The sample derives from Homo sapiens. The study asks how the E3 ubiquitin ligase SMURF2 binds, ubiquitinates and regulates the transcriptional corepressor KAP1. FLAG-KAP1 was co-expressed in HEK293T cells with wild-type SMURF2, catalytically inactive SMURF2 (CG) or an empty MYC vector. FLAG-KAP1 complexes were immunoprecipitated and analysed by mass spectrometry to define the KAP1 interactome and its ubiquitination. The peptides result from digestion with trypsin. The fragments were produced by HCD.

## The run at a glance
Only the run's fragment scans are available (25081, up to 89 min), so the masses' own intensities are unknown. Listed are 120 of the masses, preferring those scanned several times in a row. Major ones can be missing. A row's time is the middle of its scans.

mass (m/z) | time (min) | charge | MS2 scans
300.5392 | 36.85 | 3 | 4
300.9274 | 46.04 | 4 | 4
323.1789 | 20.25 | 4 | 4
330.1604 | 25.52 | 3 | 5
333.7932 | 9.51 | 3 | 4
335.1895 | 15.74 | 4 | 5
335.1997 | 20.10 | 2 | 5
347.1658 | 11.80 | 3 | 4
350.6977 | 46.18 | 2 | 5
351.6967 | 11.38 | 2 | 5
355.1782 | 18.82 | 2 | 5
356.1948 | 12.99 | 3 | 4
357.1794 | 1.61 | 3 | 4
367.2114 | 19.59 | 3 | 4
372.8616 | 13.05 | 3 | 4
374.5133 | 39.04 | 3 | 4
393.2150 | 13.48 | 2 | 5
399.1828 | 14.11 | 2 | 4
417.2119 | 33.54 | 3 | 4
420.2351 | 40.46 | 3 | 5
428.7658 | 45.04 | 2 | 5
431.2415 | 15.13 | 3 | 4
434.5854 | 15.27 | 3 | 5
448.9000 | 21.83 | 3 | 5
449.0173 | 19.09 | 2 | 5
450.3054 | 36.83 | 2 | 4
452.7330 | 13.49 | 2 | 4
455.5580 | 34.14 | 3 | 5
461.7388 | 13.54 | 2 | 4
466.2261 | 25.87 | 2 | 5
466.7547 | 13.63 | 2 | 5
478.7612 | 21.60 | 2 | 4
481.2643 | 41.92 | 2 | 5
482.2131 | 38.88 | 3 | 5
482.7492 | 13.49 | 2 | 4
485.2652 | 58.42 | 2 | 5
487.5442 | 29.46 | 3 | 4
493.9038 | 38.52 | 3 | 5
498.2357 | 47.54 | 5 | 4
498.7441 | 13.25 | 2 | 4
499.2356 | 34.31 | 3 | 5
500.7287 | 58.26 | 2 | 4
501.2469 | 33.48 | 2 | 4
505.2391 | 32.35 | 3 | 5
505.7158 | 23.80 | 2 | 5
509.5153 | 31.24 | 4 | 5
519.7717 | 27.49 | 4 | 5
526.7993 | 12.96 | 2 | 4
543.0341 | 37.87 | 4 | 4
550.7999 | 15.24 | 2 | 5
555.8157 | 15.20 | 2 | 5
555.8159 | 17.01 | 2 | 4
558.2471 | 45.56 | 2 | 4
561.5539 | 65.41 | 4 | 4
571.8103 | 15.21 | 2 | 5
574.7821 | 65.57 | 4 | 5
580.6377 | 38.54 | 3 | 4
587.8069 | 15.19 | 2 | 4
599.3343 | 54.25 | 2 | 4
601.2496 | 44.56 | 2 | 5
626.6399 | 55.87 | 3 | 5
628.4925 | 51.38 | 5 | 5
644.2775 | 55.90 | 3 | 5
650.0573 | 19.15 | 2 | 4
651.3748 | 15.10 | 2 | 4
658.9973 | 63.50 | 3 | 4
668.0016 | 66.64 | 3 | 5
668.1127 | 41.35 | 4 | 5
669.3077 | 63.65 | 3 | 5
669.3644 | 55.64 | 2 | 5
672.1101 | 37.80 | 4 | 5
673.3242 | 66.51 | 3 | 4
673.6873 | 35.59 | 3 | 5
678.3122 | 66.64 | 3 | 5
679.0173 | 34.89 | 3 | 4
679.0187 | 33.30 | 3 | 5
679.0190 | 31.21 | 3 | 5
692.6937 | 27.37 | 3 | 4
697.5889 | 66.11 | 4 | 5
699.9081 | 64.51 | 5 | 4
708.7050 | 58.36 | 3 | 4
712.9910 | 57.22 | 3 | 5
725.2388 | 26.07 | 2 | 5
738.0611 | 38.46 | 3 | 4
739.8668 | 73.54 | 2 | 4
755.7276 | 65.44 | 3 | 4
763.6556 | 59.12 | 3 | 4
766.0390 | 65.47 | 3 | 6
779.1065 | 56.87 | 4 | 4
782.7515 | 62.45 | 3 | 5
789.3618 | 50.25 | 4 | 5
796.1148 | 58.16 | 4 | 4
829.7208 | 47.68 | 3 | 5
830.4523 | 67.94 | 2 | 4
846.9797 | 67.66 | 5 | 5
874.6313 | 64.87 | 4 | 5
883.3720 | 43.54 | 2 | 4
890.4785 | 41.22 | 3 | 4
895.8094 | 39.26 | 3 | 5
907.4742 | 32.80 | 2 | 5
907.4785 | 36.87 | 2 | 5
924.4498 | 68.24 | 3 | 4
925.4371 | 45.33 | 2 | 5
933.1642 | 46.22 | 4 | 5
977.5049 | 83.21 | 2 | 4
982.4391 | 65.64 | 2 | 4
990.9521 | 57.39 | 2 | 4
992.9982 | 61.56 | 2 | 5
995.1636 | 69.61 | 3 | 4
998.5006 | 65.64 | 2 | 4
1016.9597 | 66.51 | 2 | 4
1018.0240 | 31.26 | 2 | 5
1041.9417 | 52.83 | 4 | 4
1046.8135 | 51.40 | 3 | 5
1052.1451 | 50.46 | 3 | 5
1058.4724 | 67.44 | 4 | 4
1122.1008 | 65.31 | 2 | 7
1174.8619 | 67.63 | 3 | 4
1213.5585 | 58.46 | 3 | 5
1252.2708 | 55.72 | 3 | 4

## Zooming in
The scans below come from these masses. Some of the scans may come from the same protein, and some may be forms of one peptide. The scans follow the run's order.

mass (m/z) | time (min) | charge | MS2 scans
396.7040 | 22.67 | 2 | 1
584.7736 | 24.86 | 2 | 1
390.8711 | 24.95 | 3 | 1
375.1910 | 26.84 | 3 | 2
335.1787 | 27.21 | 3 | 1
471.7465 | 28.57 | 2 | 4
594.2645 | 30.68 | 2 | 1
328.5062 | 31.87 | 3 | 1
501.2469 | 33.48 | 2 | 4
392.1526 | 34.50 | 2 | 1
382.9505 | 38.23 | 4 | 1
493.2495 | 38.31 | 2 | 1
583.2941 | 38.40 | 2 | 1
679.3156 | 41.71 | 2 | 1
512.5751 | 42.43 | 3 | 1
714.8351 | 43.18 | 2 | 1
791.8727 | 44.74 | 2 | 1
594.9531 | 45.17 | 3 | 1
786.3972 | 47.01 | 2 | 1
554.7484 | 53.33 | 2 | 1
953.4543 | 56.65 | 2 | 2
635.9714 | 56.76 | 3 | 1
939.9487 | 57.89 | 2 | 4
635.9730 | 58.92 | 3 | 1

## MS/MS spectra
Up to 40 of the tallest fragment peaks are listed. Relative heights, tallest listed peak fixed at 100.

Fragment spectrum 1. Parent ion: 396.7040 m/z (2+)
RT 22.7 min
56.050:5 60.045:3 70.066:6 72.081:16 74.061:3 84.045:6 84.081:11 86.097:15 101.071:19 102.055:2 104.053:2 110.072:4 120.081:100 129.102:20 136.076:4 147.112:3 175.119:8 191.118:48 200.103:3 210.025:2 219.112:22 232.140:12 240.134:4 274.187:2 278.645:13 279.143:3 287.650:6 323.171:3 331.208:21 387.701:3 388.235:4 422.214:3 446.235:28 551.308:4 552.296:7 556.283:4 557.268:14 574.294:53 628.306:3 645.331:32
Match: FAQDVGR (confident)
Protein: Transcription intermediary factor 1-beta (TRIM28, Q13263)
Labelled peaks:
56.050:5[none] 60.045:3[none] 70.066:6[none] 72.081:16[imm(V)] 74.061:3[none] 84.045:6[imm(Q-NH3)] 84.081:11[none] 86.097:15[none] 101.071:19[imm(Q)] 102.055:2[none] 104.053:2[none] 110.072:4[none] 120.081:100[imm(F)] 129.102:20[none] 136.076:4[none] 147.112:3[none] 175.119:8[y1] 191.118:48[a2] 200.103:3[internal AQ] 210.025:2[none] 219.112:22[b2] 232.140:12[y2] 240.134:4[none] 274.187:2[none] 278.645:13[y5-H2O++] 279.143:3[none] 287.650:6[y5++] 323.171:3[y6++] 331.208:21[y3] 387.701:3[precursor-H2O++] 388.235:4[none] 422.214:3[none] 446.235:28[y4] 551.308:4[none] 552.296:7[none] 556.283:4[y5-H2O] 557.268:14[y5-NH3] 574.294:53[y5] 628.306:3[y6-NH3] 645.331:32[y6]

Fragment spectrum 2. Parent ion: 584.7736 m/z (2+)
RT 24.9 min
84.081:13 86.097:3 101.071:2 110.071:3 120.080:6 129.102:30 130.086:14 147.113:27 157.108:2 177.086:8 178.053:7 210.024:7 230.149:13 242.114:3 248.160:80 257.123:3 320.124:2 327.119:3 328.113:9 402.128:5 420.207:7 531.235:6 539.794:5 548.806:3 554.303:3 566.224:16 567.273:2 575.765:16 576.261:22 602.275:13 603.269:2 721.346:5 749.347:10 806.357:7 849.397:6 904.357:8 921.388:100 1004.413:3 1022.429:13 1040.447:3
Match: RMNEAFGDTK (confident)
Protein: Transcription intermediary factor 1-beta (TRIM28, Q13263)
Labelled peaks:
84.081:13[imm(K-NH3)] 86.097:3[none] 101.071:2[none] 110.071:3[none] 120.080:6[imm(F)] 129.102:30[y1-H2O] 130.086:14[y1-NH3] 147.113:27[y1] 157.108:2[none] 177.086:8[none] 178.053:7[none] 210.024:7[none] 230.149:13[y2-H2O] 242.114:3[none] 248.160:80[y2] 257.123:3[none] 320.124:2[internal FGD] 327.119:3[none] 328.113:9[none] 402.128:5[none] 420.207:7[y4] 531.235:6[b4] 539.794:5[none] 548.806:3[none] 554.303:3[none] 566.224:16[none] 567.273:2[y5] 575.765:16[precursor-H2O++] 576.261:22[precursor-NH3++] 602.275:13[b5] 603.269:2[none] 721.346:5[a6] 749.347:10[b6] 806.357:7[b7] 849.397:6[none] 904.357:8[b8-NH3] 921.388:100[b8] 1004.413:3[b9-H2O] 1022.429:13[b9] 1040.447:3[none]

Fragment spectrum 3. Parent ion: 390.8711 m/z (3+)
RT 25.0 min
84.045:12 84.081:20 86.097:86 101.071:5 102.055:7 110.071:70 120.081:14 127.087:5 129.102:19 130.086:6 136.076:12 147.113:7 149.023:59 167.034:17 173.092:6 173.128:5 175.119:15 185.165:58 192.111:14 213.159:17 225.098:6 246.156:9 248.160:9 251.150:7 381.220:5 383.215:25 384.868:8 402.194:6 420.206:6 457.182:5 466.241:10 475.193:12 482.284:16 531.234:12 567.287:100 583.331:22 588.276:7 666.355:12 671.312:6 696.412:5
Match: HSSYLTVHAR (confident)
Protein: Zinc finger protein 699 (ZNF699, Q32M78)
Labelled peaks:
84.045:12[none] 84.081:20[none] 86.097:86[imm(L/I)] 101.071:5[none] 102.055:7[none] 110.071:70[imm(H)] 120.081:14[none] 127.087:5[none] 129.102:19[none] 130.086:6[none] 136.076:12[imm(Y)] 147.113:7[none] 149.023:59[none] 167.034:17[none] 173.092:6[none] 173.128:5[none] 175.119:15[y1] 185.165:58[none] 192.111:14[y3++] 213.159:17[none] 225.098:6[b2] 246.156:9[y2] 248.160:9[none] 251.150:7[none] 381.220:5[none] 383.215:25[y3] 384.868:8[precursor-H2O+++] 402.194:6[none] 420.206:6[none] 457.182:5[b4-H2O] 466.241:10[none] 475.193:12[b4] 482.284:16[y4] 531.234:12[none] 567.287:100[none] 583.331:22[y5] 588.276:7[b5] 666.355:12[none] 671.312:6[b6-H2O] 696.412:5[y6]

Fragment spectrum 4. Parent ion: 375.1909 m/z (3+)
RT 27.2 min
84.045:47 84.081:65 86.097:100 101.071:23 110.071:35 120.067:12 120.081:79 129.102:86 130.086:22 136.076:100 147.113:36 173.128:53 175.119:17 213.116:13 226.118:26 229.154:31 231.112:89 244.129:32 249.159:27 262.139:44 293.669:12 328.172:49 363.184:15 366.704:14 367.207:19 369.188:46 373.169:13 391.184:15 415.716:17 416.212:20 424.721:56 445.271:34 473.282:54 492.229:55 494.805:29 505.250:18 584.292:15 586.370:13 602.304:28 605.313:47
Match: QFN(deam)KLTEDK (probable); or Q(deam)FNKLTEDK (unlikely)
Protein: Transcription intermediary factor 1-beta (TRIM28, Q13263)
Labelled peaks (best match):
84.045:47[imm(E-H2O)] 84.081:65[imm(K-NH3)] 86.097:100[imm(L/I)] 101.071:23[a1] 110.071:35[none] 120.067:12[none] 120.081:79[imm(F)] 129.102:86[y1-H2O] 130.086:22[y1-NH3] 136.076:100[none] 147.113:36[y1] 173.128:53[none] 175.119:17[none] 213.116:13[none] 226.118:26[none] 229.154:31[none] 231.112:89[none] 244.129:32[y2-H2O] 249.159:27[none] 262.139:44[y2] 293.669:12[none] 328.172:49[none] 363.184:15[none] 366.704:14[none] 367.207:19[y6++] 369.188:46[precursor-H2O+++] 373.169:13[y3-H2O] 391.184:15[y3] 415.716:17[y7-H2O++] 416.212:20[y7-NH3++] 424.721:56[y7++] 445.271:34[none] 473.282:54[none] 492.229:55[y4] 494.805:29[none] 505.250:18[none] 584.292:15[none] 586.370:13[none] 602.304:28[none] 605.313:47[y5]

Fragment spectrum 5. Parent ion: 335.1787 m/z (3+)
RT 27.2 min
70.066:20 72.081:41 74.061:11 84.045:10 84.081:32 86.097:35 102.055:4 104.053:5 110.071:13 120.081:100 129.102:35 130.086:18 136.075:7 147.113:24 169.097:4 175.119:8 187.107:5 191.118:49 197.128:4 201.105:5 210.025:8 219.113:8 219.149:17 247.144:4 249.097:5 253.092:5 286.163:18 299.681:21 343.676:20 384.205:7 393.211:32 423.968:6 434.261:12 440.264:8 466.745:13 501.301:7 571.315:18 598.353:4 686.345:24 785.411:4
Match: AFVDHSSLK (confident)
Protein: Zinc finger protein 699 (ZNF699, Q32M78)
Labelled peaks:
70.066:20[none] 72.081:41[imm(V)] 74.061:11[y1++] 84.045:10[none] 84.081:32[imm(K-NH3)] 86.097:35[imm(L/I)] 102.055:4[none] 104.053:5[none] 110.071:13[imm(H)] 120.081:100[imm(F)] 129.102:35[y1-H2O] 130.086:18[y1-NH3] 136.075:7[none] 147.113:24[y1] 169.097:4[none] 175.119:8[none] 187.107:5[none] 191.118:49[a2] 197.128:4[none] 201.105:5[b2-H2O] 210.025:8[none] 219.113:8[b2] 219.149:17[internal FV-CO] 247.144:4[internal FV] 249.097:5[none] 253.092:5[internal DH] 286.163:18[y5++] 299.681:21[none] 343.676:20[y6++] 384.205:7[y7-H2O++] 393.211:32[y7++] 423.968:6[none] 434.261:12[y4] 440.264:8[none] 466.745:13[y8++] 501.301:7[none] 571.315:18[y5] 598.353:4[none] 686.345:24[y6] 785.411:4[y7]

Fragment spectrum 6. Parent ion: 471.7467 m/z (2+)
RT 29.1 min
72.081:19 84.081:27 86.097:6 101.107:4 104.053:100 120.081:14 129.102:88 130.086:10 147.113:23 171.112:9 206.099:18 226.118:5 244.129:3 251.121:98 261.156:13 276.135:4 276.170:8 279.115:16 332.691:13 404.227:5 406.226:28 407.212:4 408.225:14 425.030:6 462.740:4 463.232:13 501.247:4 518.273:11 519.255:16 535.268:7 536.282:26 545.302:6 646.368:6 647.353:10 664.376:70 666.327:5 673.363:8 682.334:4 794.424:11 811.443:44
Match: MFKQFNK (confident)
Protein: Transcription intermediary factor 1-beta (TRIM28, Q13263)
Labelled peaks:
72.081:19[none] 84.081:27[imm(K-NH3)] 86.097:6[none] 101.107:4[imm(K)] 104.053:100[imm(M)] 120.081:14[imm(F)] 129.102:88[y1-H2O] 130.086:10[y1-NH3] 147.113:23[y1] 171.112:9[none] 206.099:18[none] 226.118:5[none] 244.129:3[y2-NH3] 251.121:98[a2] 261.156:13[y2] 276.135:4[internal QF] 276.170:8[internal FK] 279.115:16[b2] 332.691:13[y5++] 404.227:5[internal FKQ] 406.226:28[y6++] 407.212:4[b3] 408.225:14[y3] 425.030:6[none] 462.740:4[precursor-H2O++] 463.232:13[precursor-NH3++] 501.247:4[none] 518.273:11[y4-H2O] 519.255:16[y4-NH3] 535.268:7[b4] 536.282:26[y4] 545.302:6[none] 646.368:6[none] 647.353:10[y5-NH3] 664.376:70[y5] 666.327:5[none] 673.363:8[none] 682.334:4[b5] 794.424:11[y6-NH3] 811.443:44[y6]

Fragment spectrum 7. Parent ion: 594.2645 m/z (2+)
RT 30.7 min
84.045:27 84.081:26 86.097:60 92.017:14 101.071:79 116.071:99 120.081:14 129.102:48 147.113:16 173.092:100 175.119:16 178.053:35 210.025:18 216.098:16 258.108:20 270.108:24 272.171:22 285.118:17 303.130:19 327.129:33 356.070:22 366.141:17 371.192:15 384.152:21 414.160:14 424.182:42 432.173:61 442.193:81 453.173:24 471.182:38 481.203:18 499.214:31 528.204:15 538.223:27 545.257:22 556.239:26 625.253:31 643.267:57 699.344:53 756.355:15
Match: SSQELSGGPGDGP (confident)
Protein: Transcription intermediary factor 1-beta (TRIM28, Q13263)
Labelled peaks:
84.045:27[imm(E-H2O)] 84.081:26[none] 86.097:60[imm(L/I)] 92.017:14[none] 101.071:79[imm(Q)] 116.071:99[y1] 120.081:14[none] 129.102:48[none] 147.113:16[none] 173.092:100[y2] 175.119:16[none] 178.053:35[none] 210.025:18[none] 216.098:16[internal SQ] 258.108:20[internal QE] 270.108:24[y3-H2O] 272.171:22[none] 285.118:17[b3-H2O] 303.130:19[b3] 327.129:33[y4-H2O] 356.070:22[none] 366.141:17[none] 371.192:15[internal QEL] 384.152:21[none] 414.160:14[b4-H2O] 424.182:42[y5-H2O] 432.173:61[b4] 442.193:81[y5] 453.173:24[none] 471.182:38[none] 481.203:18[y6-H2O] 499.214:31[y6] 528.204:15[none] 538.223:27[y7-H2O] 545.257:22[b5] 556.239:26[y7] 625.253:31[y8-H2O] 643.267:57[y8] 699.344:53[none] 756.355:15[y9]

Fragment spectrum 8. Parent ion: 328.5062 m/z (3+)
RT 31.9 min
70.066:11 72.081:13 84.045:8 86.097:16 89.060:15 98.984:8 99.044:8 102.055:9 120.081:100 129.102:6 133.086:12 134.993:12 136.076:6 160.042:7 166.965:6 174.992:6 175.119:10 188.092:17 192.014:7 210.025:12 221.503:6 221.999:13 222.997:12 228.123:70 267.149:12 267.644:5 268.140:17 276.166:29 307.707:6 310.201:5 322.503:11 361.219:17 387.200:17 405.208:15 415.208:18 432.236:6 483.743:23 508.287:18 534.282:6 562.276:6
Match: QRFFETR (probable)
Protein: Transcription intermediary factor 1-beta (TRIM28, Q13263)
Labelled peaks:
70.066:11[none] 72.081:13[none] 84.045:8[imm(E-H2O)] 86.097:16[none] 89.060:15[none] 98.984:8[none] 99.044:8[none] 102.055:9[imm(E)] 120.081:100[imm(F)] 129.102:6[none] 133.086:12[none] 134.993:12[none] 136.076:6[none] 160.042:7[none] 166.965:6[none] 174.992:6[none] 175.119:10[y1] 188.092:17[none] 192.014:7[none] 210.025:12[none] 221.503:6[none] 221.999:13[none] 222.997:12[none] 228.123:70[none] 267.149:12[none] 267.644:5[none] 268.140:17[b2-NH3] 276.166:29[y2] 307.707:6[none] 310.201:5[none] 322.503:11[precursor-H2O+++] 361.219:17[none] 387.200:17[y3-H2O] 405.208:15[y3] 415.208:18[b3-NH3] 432.236:6[b3] 483.743:23[none] 508.287:18[none] 534.282:6[none] 562.276:6[b4-NH3]

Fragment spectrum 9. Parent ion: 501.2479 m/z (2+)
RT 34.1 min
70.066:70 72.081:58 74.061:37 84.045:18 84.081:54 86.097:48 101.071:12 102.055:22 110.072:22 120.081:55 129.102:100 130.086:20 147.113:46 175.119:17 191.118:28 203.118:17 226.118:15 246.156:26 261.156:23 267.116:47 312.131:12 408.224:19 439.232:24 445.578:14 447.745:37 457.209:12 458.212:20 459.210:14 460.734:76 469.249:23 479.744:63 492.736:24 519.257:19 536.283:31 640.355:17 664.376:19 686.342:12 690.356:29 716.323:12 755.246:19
Relative to scan 6, the neutral mass is about 59.00 Da heavier. Recurring here: scan 6's y1, y2, y3, y4 and y5.
Match: (carb)-M(ox)FKQFNK (likely); or M(ox)FK(carb)QFNK (unlikely)
Protein: Transcription intermediary factor 1-beta (TRIM28, Q13263)
Labelled peaks (best match):
70.066:70[none] 72.081:58[none] 74.061:37[none] 84.045:18[imm(Q-NH3)] 84.081:54[imm(K-NH3)] 86.097:48[none] 101.071:12[imm(Q)] 102.055:22[none] 110.072:22[none] 120.081:55[imm(F)] 129.102:100[y1-H2O] 130.086:20[y1-NH3] 147.113:46[y1] 175.119:17[none] 191.118:28[none] 203.118:17[none] 226.118:15[none] 246.156:26[none] 261.156:23[y2] 267.116:47[none] 312.131:12[none] 408.224:19[y3] 439.232:24[none] 445.578:14[none] 447.745:37[none] 457.209:12[none] 458.212:20[none] 459.210:14[none] 460.734:76[none] 469.249:23[precursor-CH4SO++] 479.744:63[none] 492.736:24[precursor-NH3++] 519.257:19[y4-NH3] 536.283:31[y4] 640.355:17[none] 664.376:19[y5] 686.342:12[none] 690.356:29[none] 716.323:12[none] 755.246:19[none]

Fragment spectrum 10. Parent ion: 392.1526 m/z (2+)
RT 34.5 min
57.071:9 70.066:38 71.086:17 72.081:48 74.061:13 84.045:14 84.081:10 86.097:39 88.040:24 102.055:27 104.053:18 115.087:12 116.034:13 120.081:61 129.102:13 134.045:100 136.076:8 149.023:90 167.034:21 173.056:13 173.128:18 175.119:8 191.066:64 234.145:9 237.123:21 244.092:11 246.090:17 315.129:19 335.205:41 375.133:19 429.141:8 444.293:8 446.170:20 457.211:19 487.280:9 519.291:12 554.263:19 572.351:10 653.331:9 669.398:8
Match: MNEAFGD (confident)
Protein: Transcription intermediary factor 1-beta (TRIM28, Q13263)
Labelled peaks:
57.071:9[none] 70.066:38[none] 71.086:17[none] 72.081:48[none] 74.061:13[none] 84.045:14[imm(E-H2O)] 84.081:10[none] 86.097:39[none] 88.040:24[imm(D)] 102.055:27[imm(E)] 104.053:18[imm(M)] 115.087:12[none] 116.034:13[y1-H2O] 120.081:61[imm(F)] 129.102:13[none] 134.045:100[y1] 136.076:8[none] 149.023:90[none] 167.034:21[none] 173.056:13[y2-H2O] 173.128:18[none] 175.119:8[none] 191.066:64[y2] 234.145:9[none] 237.123:21[none] 244.092:11[none] 246.090:17[b2] 315.129:19[internal NEA] 335.205:41[none] 375.133:19[b3] 429.141:8[b4-NH3] 444.293:8[none] 446.170:20[b4] 457.211:19[none] 487.280:9[none] 519.291:12[none] 554.263:19[none] 572.351:10[none] 653.331:9[none] 669.398:8[none]

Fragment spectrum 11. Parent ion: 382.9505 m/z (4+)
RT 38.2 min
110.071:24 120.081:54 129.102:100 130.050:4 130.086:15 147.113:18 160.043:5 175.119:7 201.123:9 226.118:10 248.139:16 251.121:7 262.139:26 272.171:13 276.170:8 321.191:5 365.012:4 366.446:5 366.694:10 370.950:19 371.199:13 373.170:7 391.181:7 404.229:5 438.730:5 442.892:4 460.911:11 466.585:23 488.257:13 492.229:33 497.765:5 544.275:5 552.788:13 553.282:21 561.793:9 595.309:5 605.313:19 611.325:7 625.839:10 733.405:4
Compared with scan 4, the neutral mass is about 405.22 Da heavier. The peaks in common include scan 4's y1, y2, y3, y4 and y5.
Match: MFKQFNKLTEDK (confident)
Protein: Transcription intermediary factor 1-beta (TRIM28, Q13263)
Labelled peaks:
110.071:24[none] 120.081:54[imm(F)] 129.102:100[y1-H2O] 130.050:4[none] 130.086:15[y1-NH3] 147.113:18[y1] 160.043:5[none] 175.119:7[none] 201.123:9[none] 226.118:10[none] 248.139:16[none] 251.121:7[a2] 262.139:26[y2] 272.171:13[none] 276.170:8[internal FK] 321.191:5[none] 365.012:4[none] 366.446:5[none] 366.694:10[none] 370.950:19[none] 371.199:13[none] 373.170:7[y3-H2O] 391.181:7[y3] 404.229:5[internal FKQ] 438.730:5[none] 442.892:4[none] 460.911:11[none] 466.585:23[y11+++] 488.257:13[none] 492.229:33[y4] 497.765:5[y8++] 544.275:5[none] 552.788:13[y9-H2O++] 553.282:21[y9-NH3++] 561.793:9[y9++] 595.309:5[none] 605.313:19[y5] 611.325:7[none] 625.839:10[y10++] 733.405:4[y6]

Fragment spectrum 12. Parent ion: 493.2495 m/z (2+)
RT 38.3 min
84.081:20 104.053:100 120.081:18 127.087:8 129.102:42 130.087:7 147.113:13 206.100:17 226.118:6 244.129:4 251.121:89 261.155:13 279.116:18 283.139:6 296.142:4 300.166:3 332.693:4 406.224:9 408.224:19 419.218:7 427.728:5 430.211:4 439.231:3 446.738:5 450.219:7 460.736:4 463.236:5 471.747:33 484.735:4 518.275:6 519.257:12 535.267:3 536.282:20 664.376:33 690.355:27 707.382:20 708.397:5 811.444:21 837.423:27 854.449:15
Relative to scan 6, the neutral mass is about 43.01 Da heavier. Shared peaks include that scan's b2, y1, y2, y3 and y4. Shifted by that mass, divided by the ion's charge: that scan's b3 to 450.219, y5 to 707.382, y6 to 854.449, y6++ to 427.728.
Match: MFK(carb)QFNK (probable)
Protein: Transcription intermediary factor 1-beta (TRIM28, Q13263)
Labelled peaks:
84.081:20[imm(K-NH3)] 104.053:100[imm(M)] 120.081:18[imm(F)] 127.087:8[none] 129.102:42[y1-H2O] 130.087:7[y1-NH3] 147.113:13[y1] 206.100:17[none] 226.118:6[none] 244.129:4[y2-NH3] 251.121:89[a2] 261.155:13[y2] 279.116:18[b2] 283.139:6[none] 296.142:4[none] 300.166:3[internal K(carb)Q] 332.693:4[none] 406.224:9[none] 408.224:19[y3] 419.218:7[y6-NH3++] 427.728:5[y6++] 430.211:4[none] 439.231:3[none] 446.738:5[none] 450.219:7[b3] 460.736:4[none] 463.236:5[none] 471.747:33[none] 484.735:4[precursor-NH3++] 518.275:6[y4-H2O] 519.257:12[y4-NH3] 535.267:3[none] 536.282:20[y4] 664.376:33[none] 690.355:27[y5-NH3] 707.382:20[y5] 708.397:5[none] 811.444:21[none] 837.423:27[y6-NH3] 854.449:15[y6]

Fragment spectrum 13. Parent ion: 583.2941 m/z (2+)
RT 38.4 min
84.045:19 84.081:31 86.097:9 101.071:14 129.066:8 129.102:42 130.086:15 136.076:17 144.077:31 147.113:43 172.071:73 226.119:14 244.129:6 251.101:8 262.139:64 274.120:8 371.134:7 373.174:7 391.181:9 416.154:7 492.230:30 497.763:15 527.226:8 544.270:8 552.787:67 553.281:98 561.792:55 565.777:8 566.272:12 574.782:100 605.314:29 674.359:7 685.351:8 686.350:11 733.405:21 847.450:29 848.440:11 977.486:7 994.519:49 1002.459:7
Compared with scan 4, this peptide measures about 42.02 Da heavier. The peaks in common include scan 4's y1, y2, y3, y4 and y5.
Match: (carb)-QFNKLTEDK (probable)
Protein: Transcription intermediary factor 1-beta (TRIM28, Q13263)
Labelled peaks:
84.045:19[imm(E-H2O)] 84.081:31[imm(K-NH3)] 86.097:9[imm(L/I)] 101.071:14[imm(Q)] 129.066:8[none] 129.102:42[y1-H2O] 130.086:15[y1-NH3] 136.076:17[none] 144.077:31[a1] 147.113:43[y1] 172.071:73[b1] 226.119:14[none] 244.129:6[y2-H2O] 251.101:8[none] 262.139:64[y2] 274.120:8[none] 371.134:7[none] 373.174:7[y3-H2O] 391.181:9[y3] 416.154:7[b3-NH3] 492.230:30[y4] 497.763:15[y8++] 527.226:8[none] 544.270:8[none] 552.787:67[none] 553.281:98[none] 561.792:55[none] 565.777:8[none] 566.272:12[none] 574.782:100[precursor-NH3++] 605.314:29[y5] 674.359:7[b5] 685.351:8[none] 686.350:11[none] 733.405:21[y6] 847.450:29[y7] 848.440:11[none] 977.486:7[y8-NH3] 994.519:49[y8] 1002.459:7[b8-NH3]

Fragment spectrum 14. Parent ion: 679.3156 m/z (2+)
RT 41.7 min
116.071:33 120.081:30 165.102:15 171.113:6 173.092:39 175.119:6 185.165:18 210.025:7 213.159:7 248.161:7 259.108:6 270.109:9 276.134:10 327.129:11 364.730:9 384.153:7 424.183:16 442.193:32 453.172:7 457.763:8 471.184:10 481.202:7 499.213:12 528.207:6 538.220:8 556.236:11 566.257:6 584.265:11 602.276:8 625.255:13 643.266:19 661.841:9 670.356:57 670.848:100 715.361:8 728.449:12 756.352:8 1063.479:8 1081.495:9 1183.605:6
Against scan 7, the neutral mass is about 170.10 Da heavier. Recurring here: scan 7's y1, y2, y5, y6, y7, y8 and y9. Moved by the same mass: that scan's b4 to 602.276 (b6 here), b5 to 715.361 (b7 here).
Match: GLSSQELSGGPGDGP (confident)
Protein: Transcription intermediary factor 1-beta (TRIM28, Q13263)
Labelled peaks:
116.071:33[y1] 120.081:30[none] 165.102:15[none] 171.113:6[b2] 173.092:39[y2] 175.119:6[none] 185.165:18[none] 210.025:7[none] 213.159:7[none] 248.161:7[none] 259.108:6[none] 270.109:9[y3-H2O] 276.134:10[none] 327.129:11[y4-H2O] 364.730:9[none] 384.153:7[none] 424.183:16[y5-H2O] 442.193:32[y5] 453.172:7[none] 457.763:8[none] 471.184:10[none] 481.202:7[y6-H2O] 499.213:12[y6] 528.207:6[none] 538.220:8[y7-H2O] 556.236:11[y7] 566.257:6[none] 584.265:11[b6-H2O] 602.276:8[b6] 625.255:13[y8-H2O] 643.266:19[y8] 661.841:9[none] 670.356:57[none] 670.848:100[none] 715.361:8[b7] 728.449:12[none] 756.352:8[y9] 1063.479:8[none] 1081.495:9[none] 1183.605:6[none]

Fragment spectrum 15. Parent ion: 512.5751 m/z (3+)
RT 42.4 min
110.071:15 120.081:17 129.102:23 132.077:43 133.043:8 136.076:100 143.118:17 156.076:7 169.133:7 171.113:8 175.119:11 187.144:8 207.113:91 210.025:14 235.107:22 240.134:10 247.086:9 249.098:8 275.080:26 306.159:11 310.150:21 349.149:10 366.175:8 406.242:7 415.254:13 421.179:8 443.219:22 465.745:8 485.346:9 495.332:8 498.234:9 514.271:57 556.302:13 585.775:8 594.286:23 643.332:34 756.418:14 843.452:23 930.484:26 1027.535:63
Match: AYNC(cam)PSSLSIHMR (confident)
Protein: Zinc finger protein 699 (ZNF699, Q32M78)
Labelled peaks:
110.071:15[imm(H)] 120.081:17[none] 129.102:23[none] 132.077:43[none] 133.043:8[imm(C(cam))] 136.076:100[imm(Y)] 143.118:17[none] 156.076:7[none] 169.133:7[none] 171.113:8[none] 175.119:11[y1] 187.144:8[none] 207.113:91[a2] 210.025:14[none] 235.107:22[b2] 240.134:10[none] 247.086:9[internal NC(cam)-CO] 249.098:8[none] 275.080:26[internal NC(cam)] 306.159:11[y2] 310.150:21[none] 349.149:10[b3] 366.175:8[none] 406.242:7[none] 415.254:13[none] 421.179:8[none] 443.219:22[y3] 465.745:8[y8++] 485.346:9[none] 495.332:8[none] 498.234:9[none] 514.271:57[y9++] 556.302:13[y4] 585.775:8[y10-NH3++] 594.286:23[y10++] 643.332:34[y5] 756.418:14[y6] 843.452:23[y7] 930.484:26[y8] 1027.535:63[y9]

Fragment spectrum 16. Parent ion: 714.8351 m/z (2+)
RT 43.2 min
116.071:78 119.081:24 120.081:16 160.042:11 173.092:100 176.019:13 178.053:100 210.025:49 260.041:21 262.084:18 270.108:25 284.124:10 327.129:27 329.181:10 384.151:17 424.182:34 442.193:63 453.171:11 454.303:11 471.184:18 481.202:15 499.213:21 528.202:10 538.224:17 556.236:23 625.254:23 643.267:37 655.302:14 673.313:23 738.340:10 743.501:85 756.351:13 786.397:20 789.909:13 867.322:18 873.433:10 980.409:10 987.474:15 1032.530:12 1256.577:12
Relative to scan 14, the neutral mass is about 71.04 Da heavier. The peaks in common include scan 14's y1, y2, y5, y6, y7, y8 and y9. Moved by the same mass: scan 14's b6 to 673.313 (b7 here), b7 to 786.397 (b8 here).
Match: AGLSSQELSGGPGDGP (confident)
Protein: Transcription intermediary factor 1-beta (TRIM28, Q13263)
Labelled peaks:
116.071:78[y1] 119.081:24[none] 120.081:16[none] 160.042:11[none] 173.092:100[y2] 176.019:13[none] 178.053:100[none] 210.025:49[none] 260.041:21[none] 262.084:18[none] 270.108:25[y3-H2O] 284.124:10[none] 327.129:27[y4-H2O] 329.181:10[b4] 384.151:17[none] 424.182:34[y5-H2O] 442.193:63[y5] 453.171:11[none] 454.303:11[none] 471.184:18[none] 481.202:15[y6-H2O] 499.213:21[y6] 528.202:10[none] 538.224:17[y7-H2O] 556.236:23[y7] 625.254:23[y8-H2O] 643.267:37[y8] 655.302:14[b7-H2O] 673.313:23[b7] 738.340:10[y9-H2O] 743.501:85[none] 756.351:13[y9] 786.397:20[b8] 789.909:13[none] 867.322:18[none] 873.433:10[b9] 980.409:10[none] 987.474:15[b11] 1032.530:12[none] 1256.577:12[b14]

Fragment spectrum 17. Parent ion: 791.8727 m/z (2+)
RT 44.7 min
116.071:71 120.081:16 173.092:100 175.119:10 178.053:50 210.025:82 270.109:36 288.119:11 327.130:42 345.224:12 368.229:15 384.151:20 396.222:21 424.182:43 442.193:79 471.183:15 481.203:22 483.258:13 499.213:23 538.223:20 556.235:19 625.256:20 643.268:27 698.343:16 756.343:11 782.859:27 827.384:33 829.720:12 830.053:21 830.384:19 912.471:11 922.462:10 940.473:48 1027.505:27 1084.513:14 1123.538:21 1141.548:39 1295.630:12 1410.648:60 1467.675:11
Against scan 16, this peptide measures about 154.08 Da heavier. Recurring here: scan 16's y1, y2, y5, y6, y7 and y8. Shifted by that mass: that scan's b4 to 483.258 (b6 here), b7 to 827.384 (b9 here), b8 to 940.473 (b10 here), b9 to 1027.505 (b11 here), b11 to 1141.548 (b13 here).
Match: PGAGLSSQELSGGPGDGP (confident)
Protein: Transcription intermediary factor 1-beta (TRIM28, Q13263)
Labelled peaks:
116.071:71[y1] 120.081:16[none] 173.092:100[y2] 175.119:10[none] 178.053:50[none] 210.025:82[none] 270.109:36[y3-H2O] 288.119:11[y3] 327.130:42[y4-H2O] 345.224:12[none] 368.229:15[a5] 384.151:20[none] 396.222:21[b5] 424.182:43[y5-H2O] 442.193:79[y5] 471.183:15[none] 481.203:22[y6-H2O] 483.258:13[b6] 499.213:23[y6] 538.223:20[y7-H2O] 556.235:19[y7] 625.256:20[y8-H2O] 643.268:27[y8] 698.343:16[b8] 756.343:11[none] 782.859:27[precursor-H2O++] 827.384:33[b9] 829.720:12[none] 830.053:21[none] 830.384:19[none] 912.471:11[a10] 922.462:10[b10-H2O] 940.473:48[b10] 1027.505:27[b11] 1084.513:14[none] 1123.538:21[b13-H2O] 1141.548:39[b13] 1295.630:12[b15] 1410.648:60[b16] 1467.675:11[b17]

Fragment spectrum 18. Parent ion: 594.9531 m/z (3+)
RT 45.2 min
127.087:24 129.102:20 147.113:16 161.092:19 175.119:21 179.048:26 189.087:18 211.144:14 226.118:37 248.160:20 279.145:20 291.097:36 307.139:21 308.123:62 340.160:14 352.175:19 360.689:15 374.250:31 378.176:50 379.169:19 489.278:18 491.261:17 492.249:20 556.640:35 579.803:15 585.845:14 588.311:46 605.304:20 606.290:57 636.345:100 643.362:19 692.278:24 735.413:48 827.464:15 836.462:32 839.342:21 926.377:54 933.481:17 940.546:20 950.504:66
Match: TSTSPIVK(carb)SFNRNEC(cam) (unlikely)
Labelled peaks:
127.087:24[none] 129.102:20[none] 147.113:16[none] 161.092:19[a2] 175.119:21[none] 179.048:26[y1] 189.087:18[b2] 211.144:14[none] 226.118:37[none] 248.160:20[none] 279.145:20[none] 291.097:36[none] 307.139:21[none] 308.123:62[none] 340.160:14[none] 352.175:19[none] 360.689:15[none] 374.250:31[none] 378.176:50[none] 379.169:19[none] 489.278:18[none] 491.261:17[none] 492.249:20[none] 556.640:35[none] 579.803:15[none] 585.845:14[none] 588.311:46[none] 605.304:20[none] 606.290:57[none] 636.345:100[none] 643.362:19[none] 692.278:24[y5] 735.413:48[none] 827.464:15[none] 836.462:32[none] 839.342:21[y6] 926.377:54[y7] 933.481:17[none] 940.546:20[none] 950.504:66[none]

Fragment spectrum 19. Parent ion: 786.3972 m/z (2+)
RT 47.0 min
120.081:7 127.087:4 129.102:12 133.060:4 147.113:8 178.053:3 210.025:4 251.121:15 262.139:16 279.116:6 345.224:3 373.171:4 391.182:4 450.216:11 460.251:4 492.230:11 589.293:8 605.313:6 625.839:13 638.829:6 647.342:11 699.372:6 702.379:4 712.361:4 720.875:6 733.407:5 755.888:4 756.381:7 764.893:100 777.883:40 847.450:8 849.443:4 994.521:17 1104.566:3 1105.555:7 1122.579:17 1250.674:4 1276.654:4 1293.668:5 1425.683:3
Against scan 11, this peptide measures about 43.01 Da heavier. Recurring here: that scan's y1, y2, y3, y4, y5 and y6. Moved by the same mass, divided by the ion's charge: that scan's y10++ to 647.342.
Match: MFK(carb)QFNKLTEDK (probable)
Protein: Transcription intermediary factor 1-beta (TRIM28, Q13263)
Labelled peaks:
120.081:7[imm(F)] 127.087:4[none] 129.102:12[y1-H2O] 133.060:4[none] 147.113:8[y1] 178.053:3[none] 210.025:4[none] 251.121:15[a2] 262.139:16[y2] 279.116:6[b2] 345.224:3[none] 373.171:4[y3-H2O] 391.182:4[y3] 450.216:11[b3] 460.251:4[none] 492.230:11[y4] 589.293:8[none] 605.313:6[y5] 625.839:13[none] 638.829:6[y10-NH3++] 647.342:11[y10++] 699.372:6[none] 702.379:4[none] 712.361:4[y11-NH3++] 720.875:6[y11++] 733.407:5[y6] 755.888:4[none] 756.381:7[none] 764.893:100[none] 777.883:40[precursor-NH3++] 847.450:8[y7] 849.443:4[none] 994.521:17[y8] 1104.566:3[y9-H2O] 1105.555:7[y9-NH3] 1122.579:17[y9] 1250.674:4[none] 1276.654:4[y10-NH3] 1293.668:5[y10] 1425.683:3[b11]

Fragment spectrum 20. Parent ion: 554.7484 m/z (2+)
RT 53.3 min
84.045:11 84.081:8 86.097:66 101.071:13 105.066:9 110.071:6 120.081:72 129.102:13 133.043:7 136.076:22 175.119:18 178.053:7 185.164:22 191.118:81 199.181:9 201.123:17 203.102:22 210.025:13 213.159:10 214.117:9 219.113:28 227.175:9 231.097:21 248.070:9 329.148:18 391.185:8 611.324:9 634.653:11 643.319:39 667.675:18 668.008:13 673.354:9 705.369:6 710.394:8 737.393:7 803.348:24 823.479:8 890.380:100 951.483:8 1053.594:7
Match: AFSC(cam)SSFFR (confident)
Protein: Zinc finger protein 699 (ZNF699, Q32M78)
Labelled peaks:
84.045:11[none] 84.081:8[none] 86.097:66[none] 101.071:13[none] 105.066:9[none] 110.071:6[none] 120.081:72[imm(F)] 129.102:13[none] 133.043:7[imm(C(cam))] 136.076:22[none] 175.119:18[y1] 178.053:7[none] 185.164:22[none] 191.118:81[a2] 199.181:9[none] 201.123:17[none] 203.102:22[none] 210.025:13[none] 213.159:10[none] 214.117:9[none] 219.113:28[b2] 227.175:9[none] 231.097:21[none] 248.070:9[internal SC(cam)] 329.148:18[none] 391.185:8[none] 611.324:9[none] 634.653:11[none] 643.319:39[y5] 667.675:18[none] 668.008:13[none] 673.354:9[none] 705.369:6[none] 710.394:8[none] 737.393:7[none] 803.348:24[y6] 823.479:8[none] 890.380:100[y7] 951.483:8[none] 1053.594:7[none]

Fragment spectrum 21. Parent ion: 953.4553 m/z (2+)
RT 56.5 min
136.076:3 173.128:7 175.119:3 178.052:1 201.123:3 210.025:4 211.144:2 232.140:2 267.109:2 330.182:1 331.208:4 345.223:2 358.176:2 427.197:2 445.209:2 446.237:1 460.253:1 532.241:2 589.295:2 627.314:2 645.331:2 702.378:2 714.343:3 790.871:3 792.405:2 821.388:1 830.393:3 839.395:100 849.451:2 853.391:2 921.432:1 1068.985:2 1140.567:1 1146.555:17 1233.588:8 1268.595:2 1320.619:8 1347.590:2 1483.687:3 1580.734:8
Compared with scan 1, this peptide measures about 1113.50 Da heavier. Shared peaks include scan 1's y1, y2, y3, y4 and y6.
Match: (fo)-LSPPYSSPQEFAQDVGR (possible); or LS(fo)PPYSSPQEFAQDVGR (unlikely)
Protein: Transcription intermediary factor 1-beta (TRIM28, Q13263)
Labelled peaks (best match):
136.076:3[imm(Y)] 173.128:7[none] 175.119:3[y1] 178.052:1[none] 201.123:3[a2] 210.025:4[none] 211.144:2[none] 232.140:2[y2] 267.109:2[none] 330.182:1[none] 331.208:4[y3] 345.223:2[none] 358.176:2[internal PPY] 427.197:2[none] 445.209:2[internal SPPY] 446.237:1[y4] 460.253:1[none] 532.241:2[internal PPYSS] 589.295:2[none] 627.314:2[none] 645.331:2[y6] 702.378:2[none] 714.343:3[none] 790.871:3[y14++] 792.405:2[y7] 821.388:1[none] 830.393:3[y15-H2O++] 839.395:100[y15++] 849.451:2[none] 853.391:2[none] 921.432:1[none] 1068.985:2[none] 1140.567:1[none] 1146.555:17[y10] 1233.588:8[y11] 1268.595:2[none] 1320.619:8[y12] 1347.590:2[none] 1483.687:3[y13] 1580.734:8[y14]

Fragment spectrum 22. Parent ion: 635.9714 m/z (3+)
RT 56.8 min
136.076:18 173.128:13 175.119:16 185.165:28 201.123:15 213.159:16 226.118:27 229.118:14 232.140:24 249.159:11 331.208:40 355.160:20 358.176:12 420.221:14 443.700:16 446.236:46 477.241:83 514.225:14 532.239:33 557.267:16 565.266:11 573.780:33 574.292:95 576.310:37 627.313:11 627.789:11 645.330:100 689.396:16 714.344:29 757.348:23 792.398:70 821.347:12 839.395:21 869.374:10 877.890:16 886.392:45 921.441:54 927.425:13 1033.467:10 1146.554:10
Match: (fo)-LSPPYSSPQEFAQDVGR (possible); or LS(fo)PPYSSPQEFAQDVGR (unlikely); or LSPPYS(fo)SPQEFAQDVGR (unlikely); or LSPPYSS(fo)PQEFAQDVGR (unlikely)
Protein: Transcription intermediary factor 1-beta (TRIM28, Q13263)
Labelled peaks (best match):
136.076:18[imm(Y)] 173.128:13[none] 175.119:16[y1] 185.165:28[none] 201.123:15[a2] 213.159:16[none] 226.118:27[internal PQ] 229.118:14[b2] 232.140:24[y2] 249.159:11[none] 331.208:40[y3] 355.160:20[internal PQE] 358.176:12[internal PPY] 420.221:14[none] 443.700:16[none] 446.236:46[y4] 477.241:83[none] 514.225:14[none] 532.239:33[internal PPYSS] 557.267:16[y5-NH3] 565.266:11[y10-NH3++] 573.780:33[y10++] 574.292:95[y5] 576.310:37[none] 627.313:11[none] 627.789:11[none] 645.330:100[y6] 689.396:16[none] 714.344:29[none] 757.348:23[none] 792.398:70[y7] 821.347:12[none] 839.395:21[y15++] 869.374:10[none] 877.890:16[none] 886.392:45[none] 921.441:54[y8] 927.425:13[none] 1033.467:10[none] 1146.554:10[y10]

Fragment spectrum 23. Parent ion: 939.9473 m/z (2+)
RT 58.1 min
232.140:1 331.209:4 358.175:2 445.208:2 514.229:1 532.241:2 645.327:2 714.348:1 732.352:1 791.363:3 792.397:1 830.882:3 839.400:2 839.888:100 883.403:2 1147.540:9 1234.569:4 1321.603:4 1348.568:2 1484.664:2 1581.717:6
Match: LSPPYSSPQ(deam)EFAQDVGR (probable)
Protein: Transcription intermediary factor 1-beta (TRIM28, Q13263)
Labelled peaks:
232.140:1[y2] 331.209:4[y3] 358.175:2[internal PPY] 445.208:2[internal SPPY] 514.229:1[none] 532.241:2[internal PPYSS] 645.327:2[b6] 714.348:1[b7-H2O] 732.352:1[b7] 791.363:3[y14++] 792.397:1[y7] 830.882:3[y15-H2O++] 839.400:2[none] 839.888:100[y15++] 883.403:2[y16++] 1147.540:9[y10] 1234.569:4[b11] 1321.603:4[y12] 1348.568:2[none] 1484.664:2[y13] 1581.717:6[y14]

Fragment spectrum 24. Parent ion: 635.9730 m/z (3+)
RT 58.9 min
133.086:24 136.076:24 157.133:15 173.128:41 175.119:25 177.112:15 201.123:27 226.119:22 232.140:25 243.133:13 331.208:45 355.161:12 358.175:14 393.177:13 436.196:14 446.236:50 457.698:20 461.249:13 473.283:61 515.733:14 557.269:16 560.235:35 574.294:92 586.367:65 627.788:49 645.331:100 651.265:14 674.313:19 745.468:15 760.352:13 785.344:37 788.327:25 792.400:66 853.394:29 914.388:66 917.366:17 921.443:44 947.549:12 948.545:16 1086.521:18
Match: LSPPYSS(fo)PQEFAQDVGR (possible); or LSPPYS(fo)SPQEFAQDVGR (possible)
Protein: Transcription intermediary factor 1-beta (TRIM28, Q13263)
Labelled peaks (best match):
133.086:24[none] 136.076:24[imm(Y)] 157.133:15[none] 173.128:41[a2] 175.119:25[y1] 177.112:15[none] 201.123:27[b2] 226.119:22[internal PQ] 232.140:25[y2] 243.133:13[none] 331.208:45[y3] 355.161:12[internal PQE] 358.175:14[internal PPY] 393.177:13[none] 436.196:14[none] 446.236:50[y4] 457.698:20[none] 461.249:13[none] 473.283:61[none] 515.733:14[none] 557.269:16[y5-NH3] 560.235:35[internal PPYSS(fo)] 574.294:92[y5] 586.367:65[none] 627.788:49[none] 645.331:100[b6] 651.265:14[none] 674.313:19[none] 745.468:15[none] 760.352:13[b7] 785.344:37[none] 788.327:25[none] 792.400:66[y7] 853.394:29[y15++] 914.388:66[none] 917.366:17[none] 921.443:44[y8] 947.549:12[none] 948.545:16[none] 1086.521:18[none]

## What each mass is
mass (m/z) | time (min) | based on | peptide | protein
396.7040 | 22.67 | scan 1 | FAQDVGR | TRIM28
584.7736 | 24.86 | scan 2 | RMNEAFGDTK | TRIM28
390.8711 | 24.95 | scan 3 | HSSYLTVHAR | ZNF699
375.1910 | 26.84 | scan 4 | QFN(deam)KLTEDK (site uncertain) | TRIM28
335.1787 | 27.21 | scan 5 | AFVDHSSLK | ZNF699
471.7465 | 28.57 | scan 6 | MFKQFNK | TRIM28
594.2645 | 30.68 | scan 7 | SSQELSGGPGDGP | TRIM28
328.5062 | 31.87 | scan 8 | QRFFETR | TRIM28
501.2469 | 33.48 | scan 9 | (carb)-M(ox)FKQFNK (site uncertain) | TRIM28
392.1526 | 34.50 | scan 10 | MNEAFGD | TRIM28
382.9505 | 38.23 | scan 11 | MFKQFNKLTEDK | TRIM28
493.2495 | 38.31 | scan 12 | MFK(carb)QFNK | TRIM28
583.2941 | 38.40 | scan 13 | (carb)-QFNKLTEDK | TRIM28
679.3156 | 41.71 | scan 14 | GLSSQELSGGPGDGP | TRIM28
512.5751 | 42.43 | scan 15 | AYNC(cam)PSSLSIHMR | ZNF699
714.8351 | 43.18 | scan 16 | AGLSSQELSGGPGDGP | TRIM28
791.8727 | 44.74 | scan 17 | PGAGLSSQELSGGPGDGP | TRIM28
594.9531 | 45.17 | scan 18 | TSTSPIVK(carb)SFNRNEC(cam) (only a guess) | -
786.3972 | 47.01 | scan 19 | MFK(carb)QFNKLTEDK | TRIM28
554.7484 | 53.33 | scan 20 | AFSC(cam)SSFFR | ZNF699
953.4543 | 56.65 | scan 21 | (fo)-LSPPYSSPQEFAQDVGR (site uncertain) | TRIM28
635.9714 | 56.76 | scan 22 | (fo)-LSPPYSSPQEFAQDVGR (site uncertain) | TRIM28
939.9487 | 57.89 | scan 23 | LSPPYSSPQ(deam)EFAQDVGR | TRIM28
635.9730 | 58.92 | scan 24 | LSPPYSS(fo)PQEFAQDVGR (site uncertain) | TRIM28

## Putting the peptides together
- Scans 1, 2, 4, 6, 7, 8, 9, 10, 11, 12, 13, 14, 16, 17, 19, 21, 22, 23 and 24: 12 peptides of Transcription intermediary factor 1-beta (TRIM28, Q13263). These scans cover residues 751-779, 789-804 and 818-835 of its 835 residues.
- Scans 3, 5, 15 and 20: 4 peptides of Zinc finger protein 699 (ZNF699, Q32M78). These scans cover residues 203-211, 259-267, 399-411 and 570-579 of its 642 residues.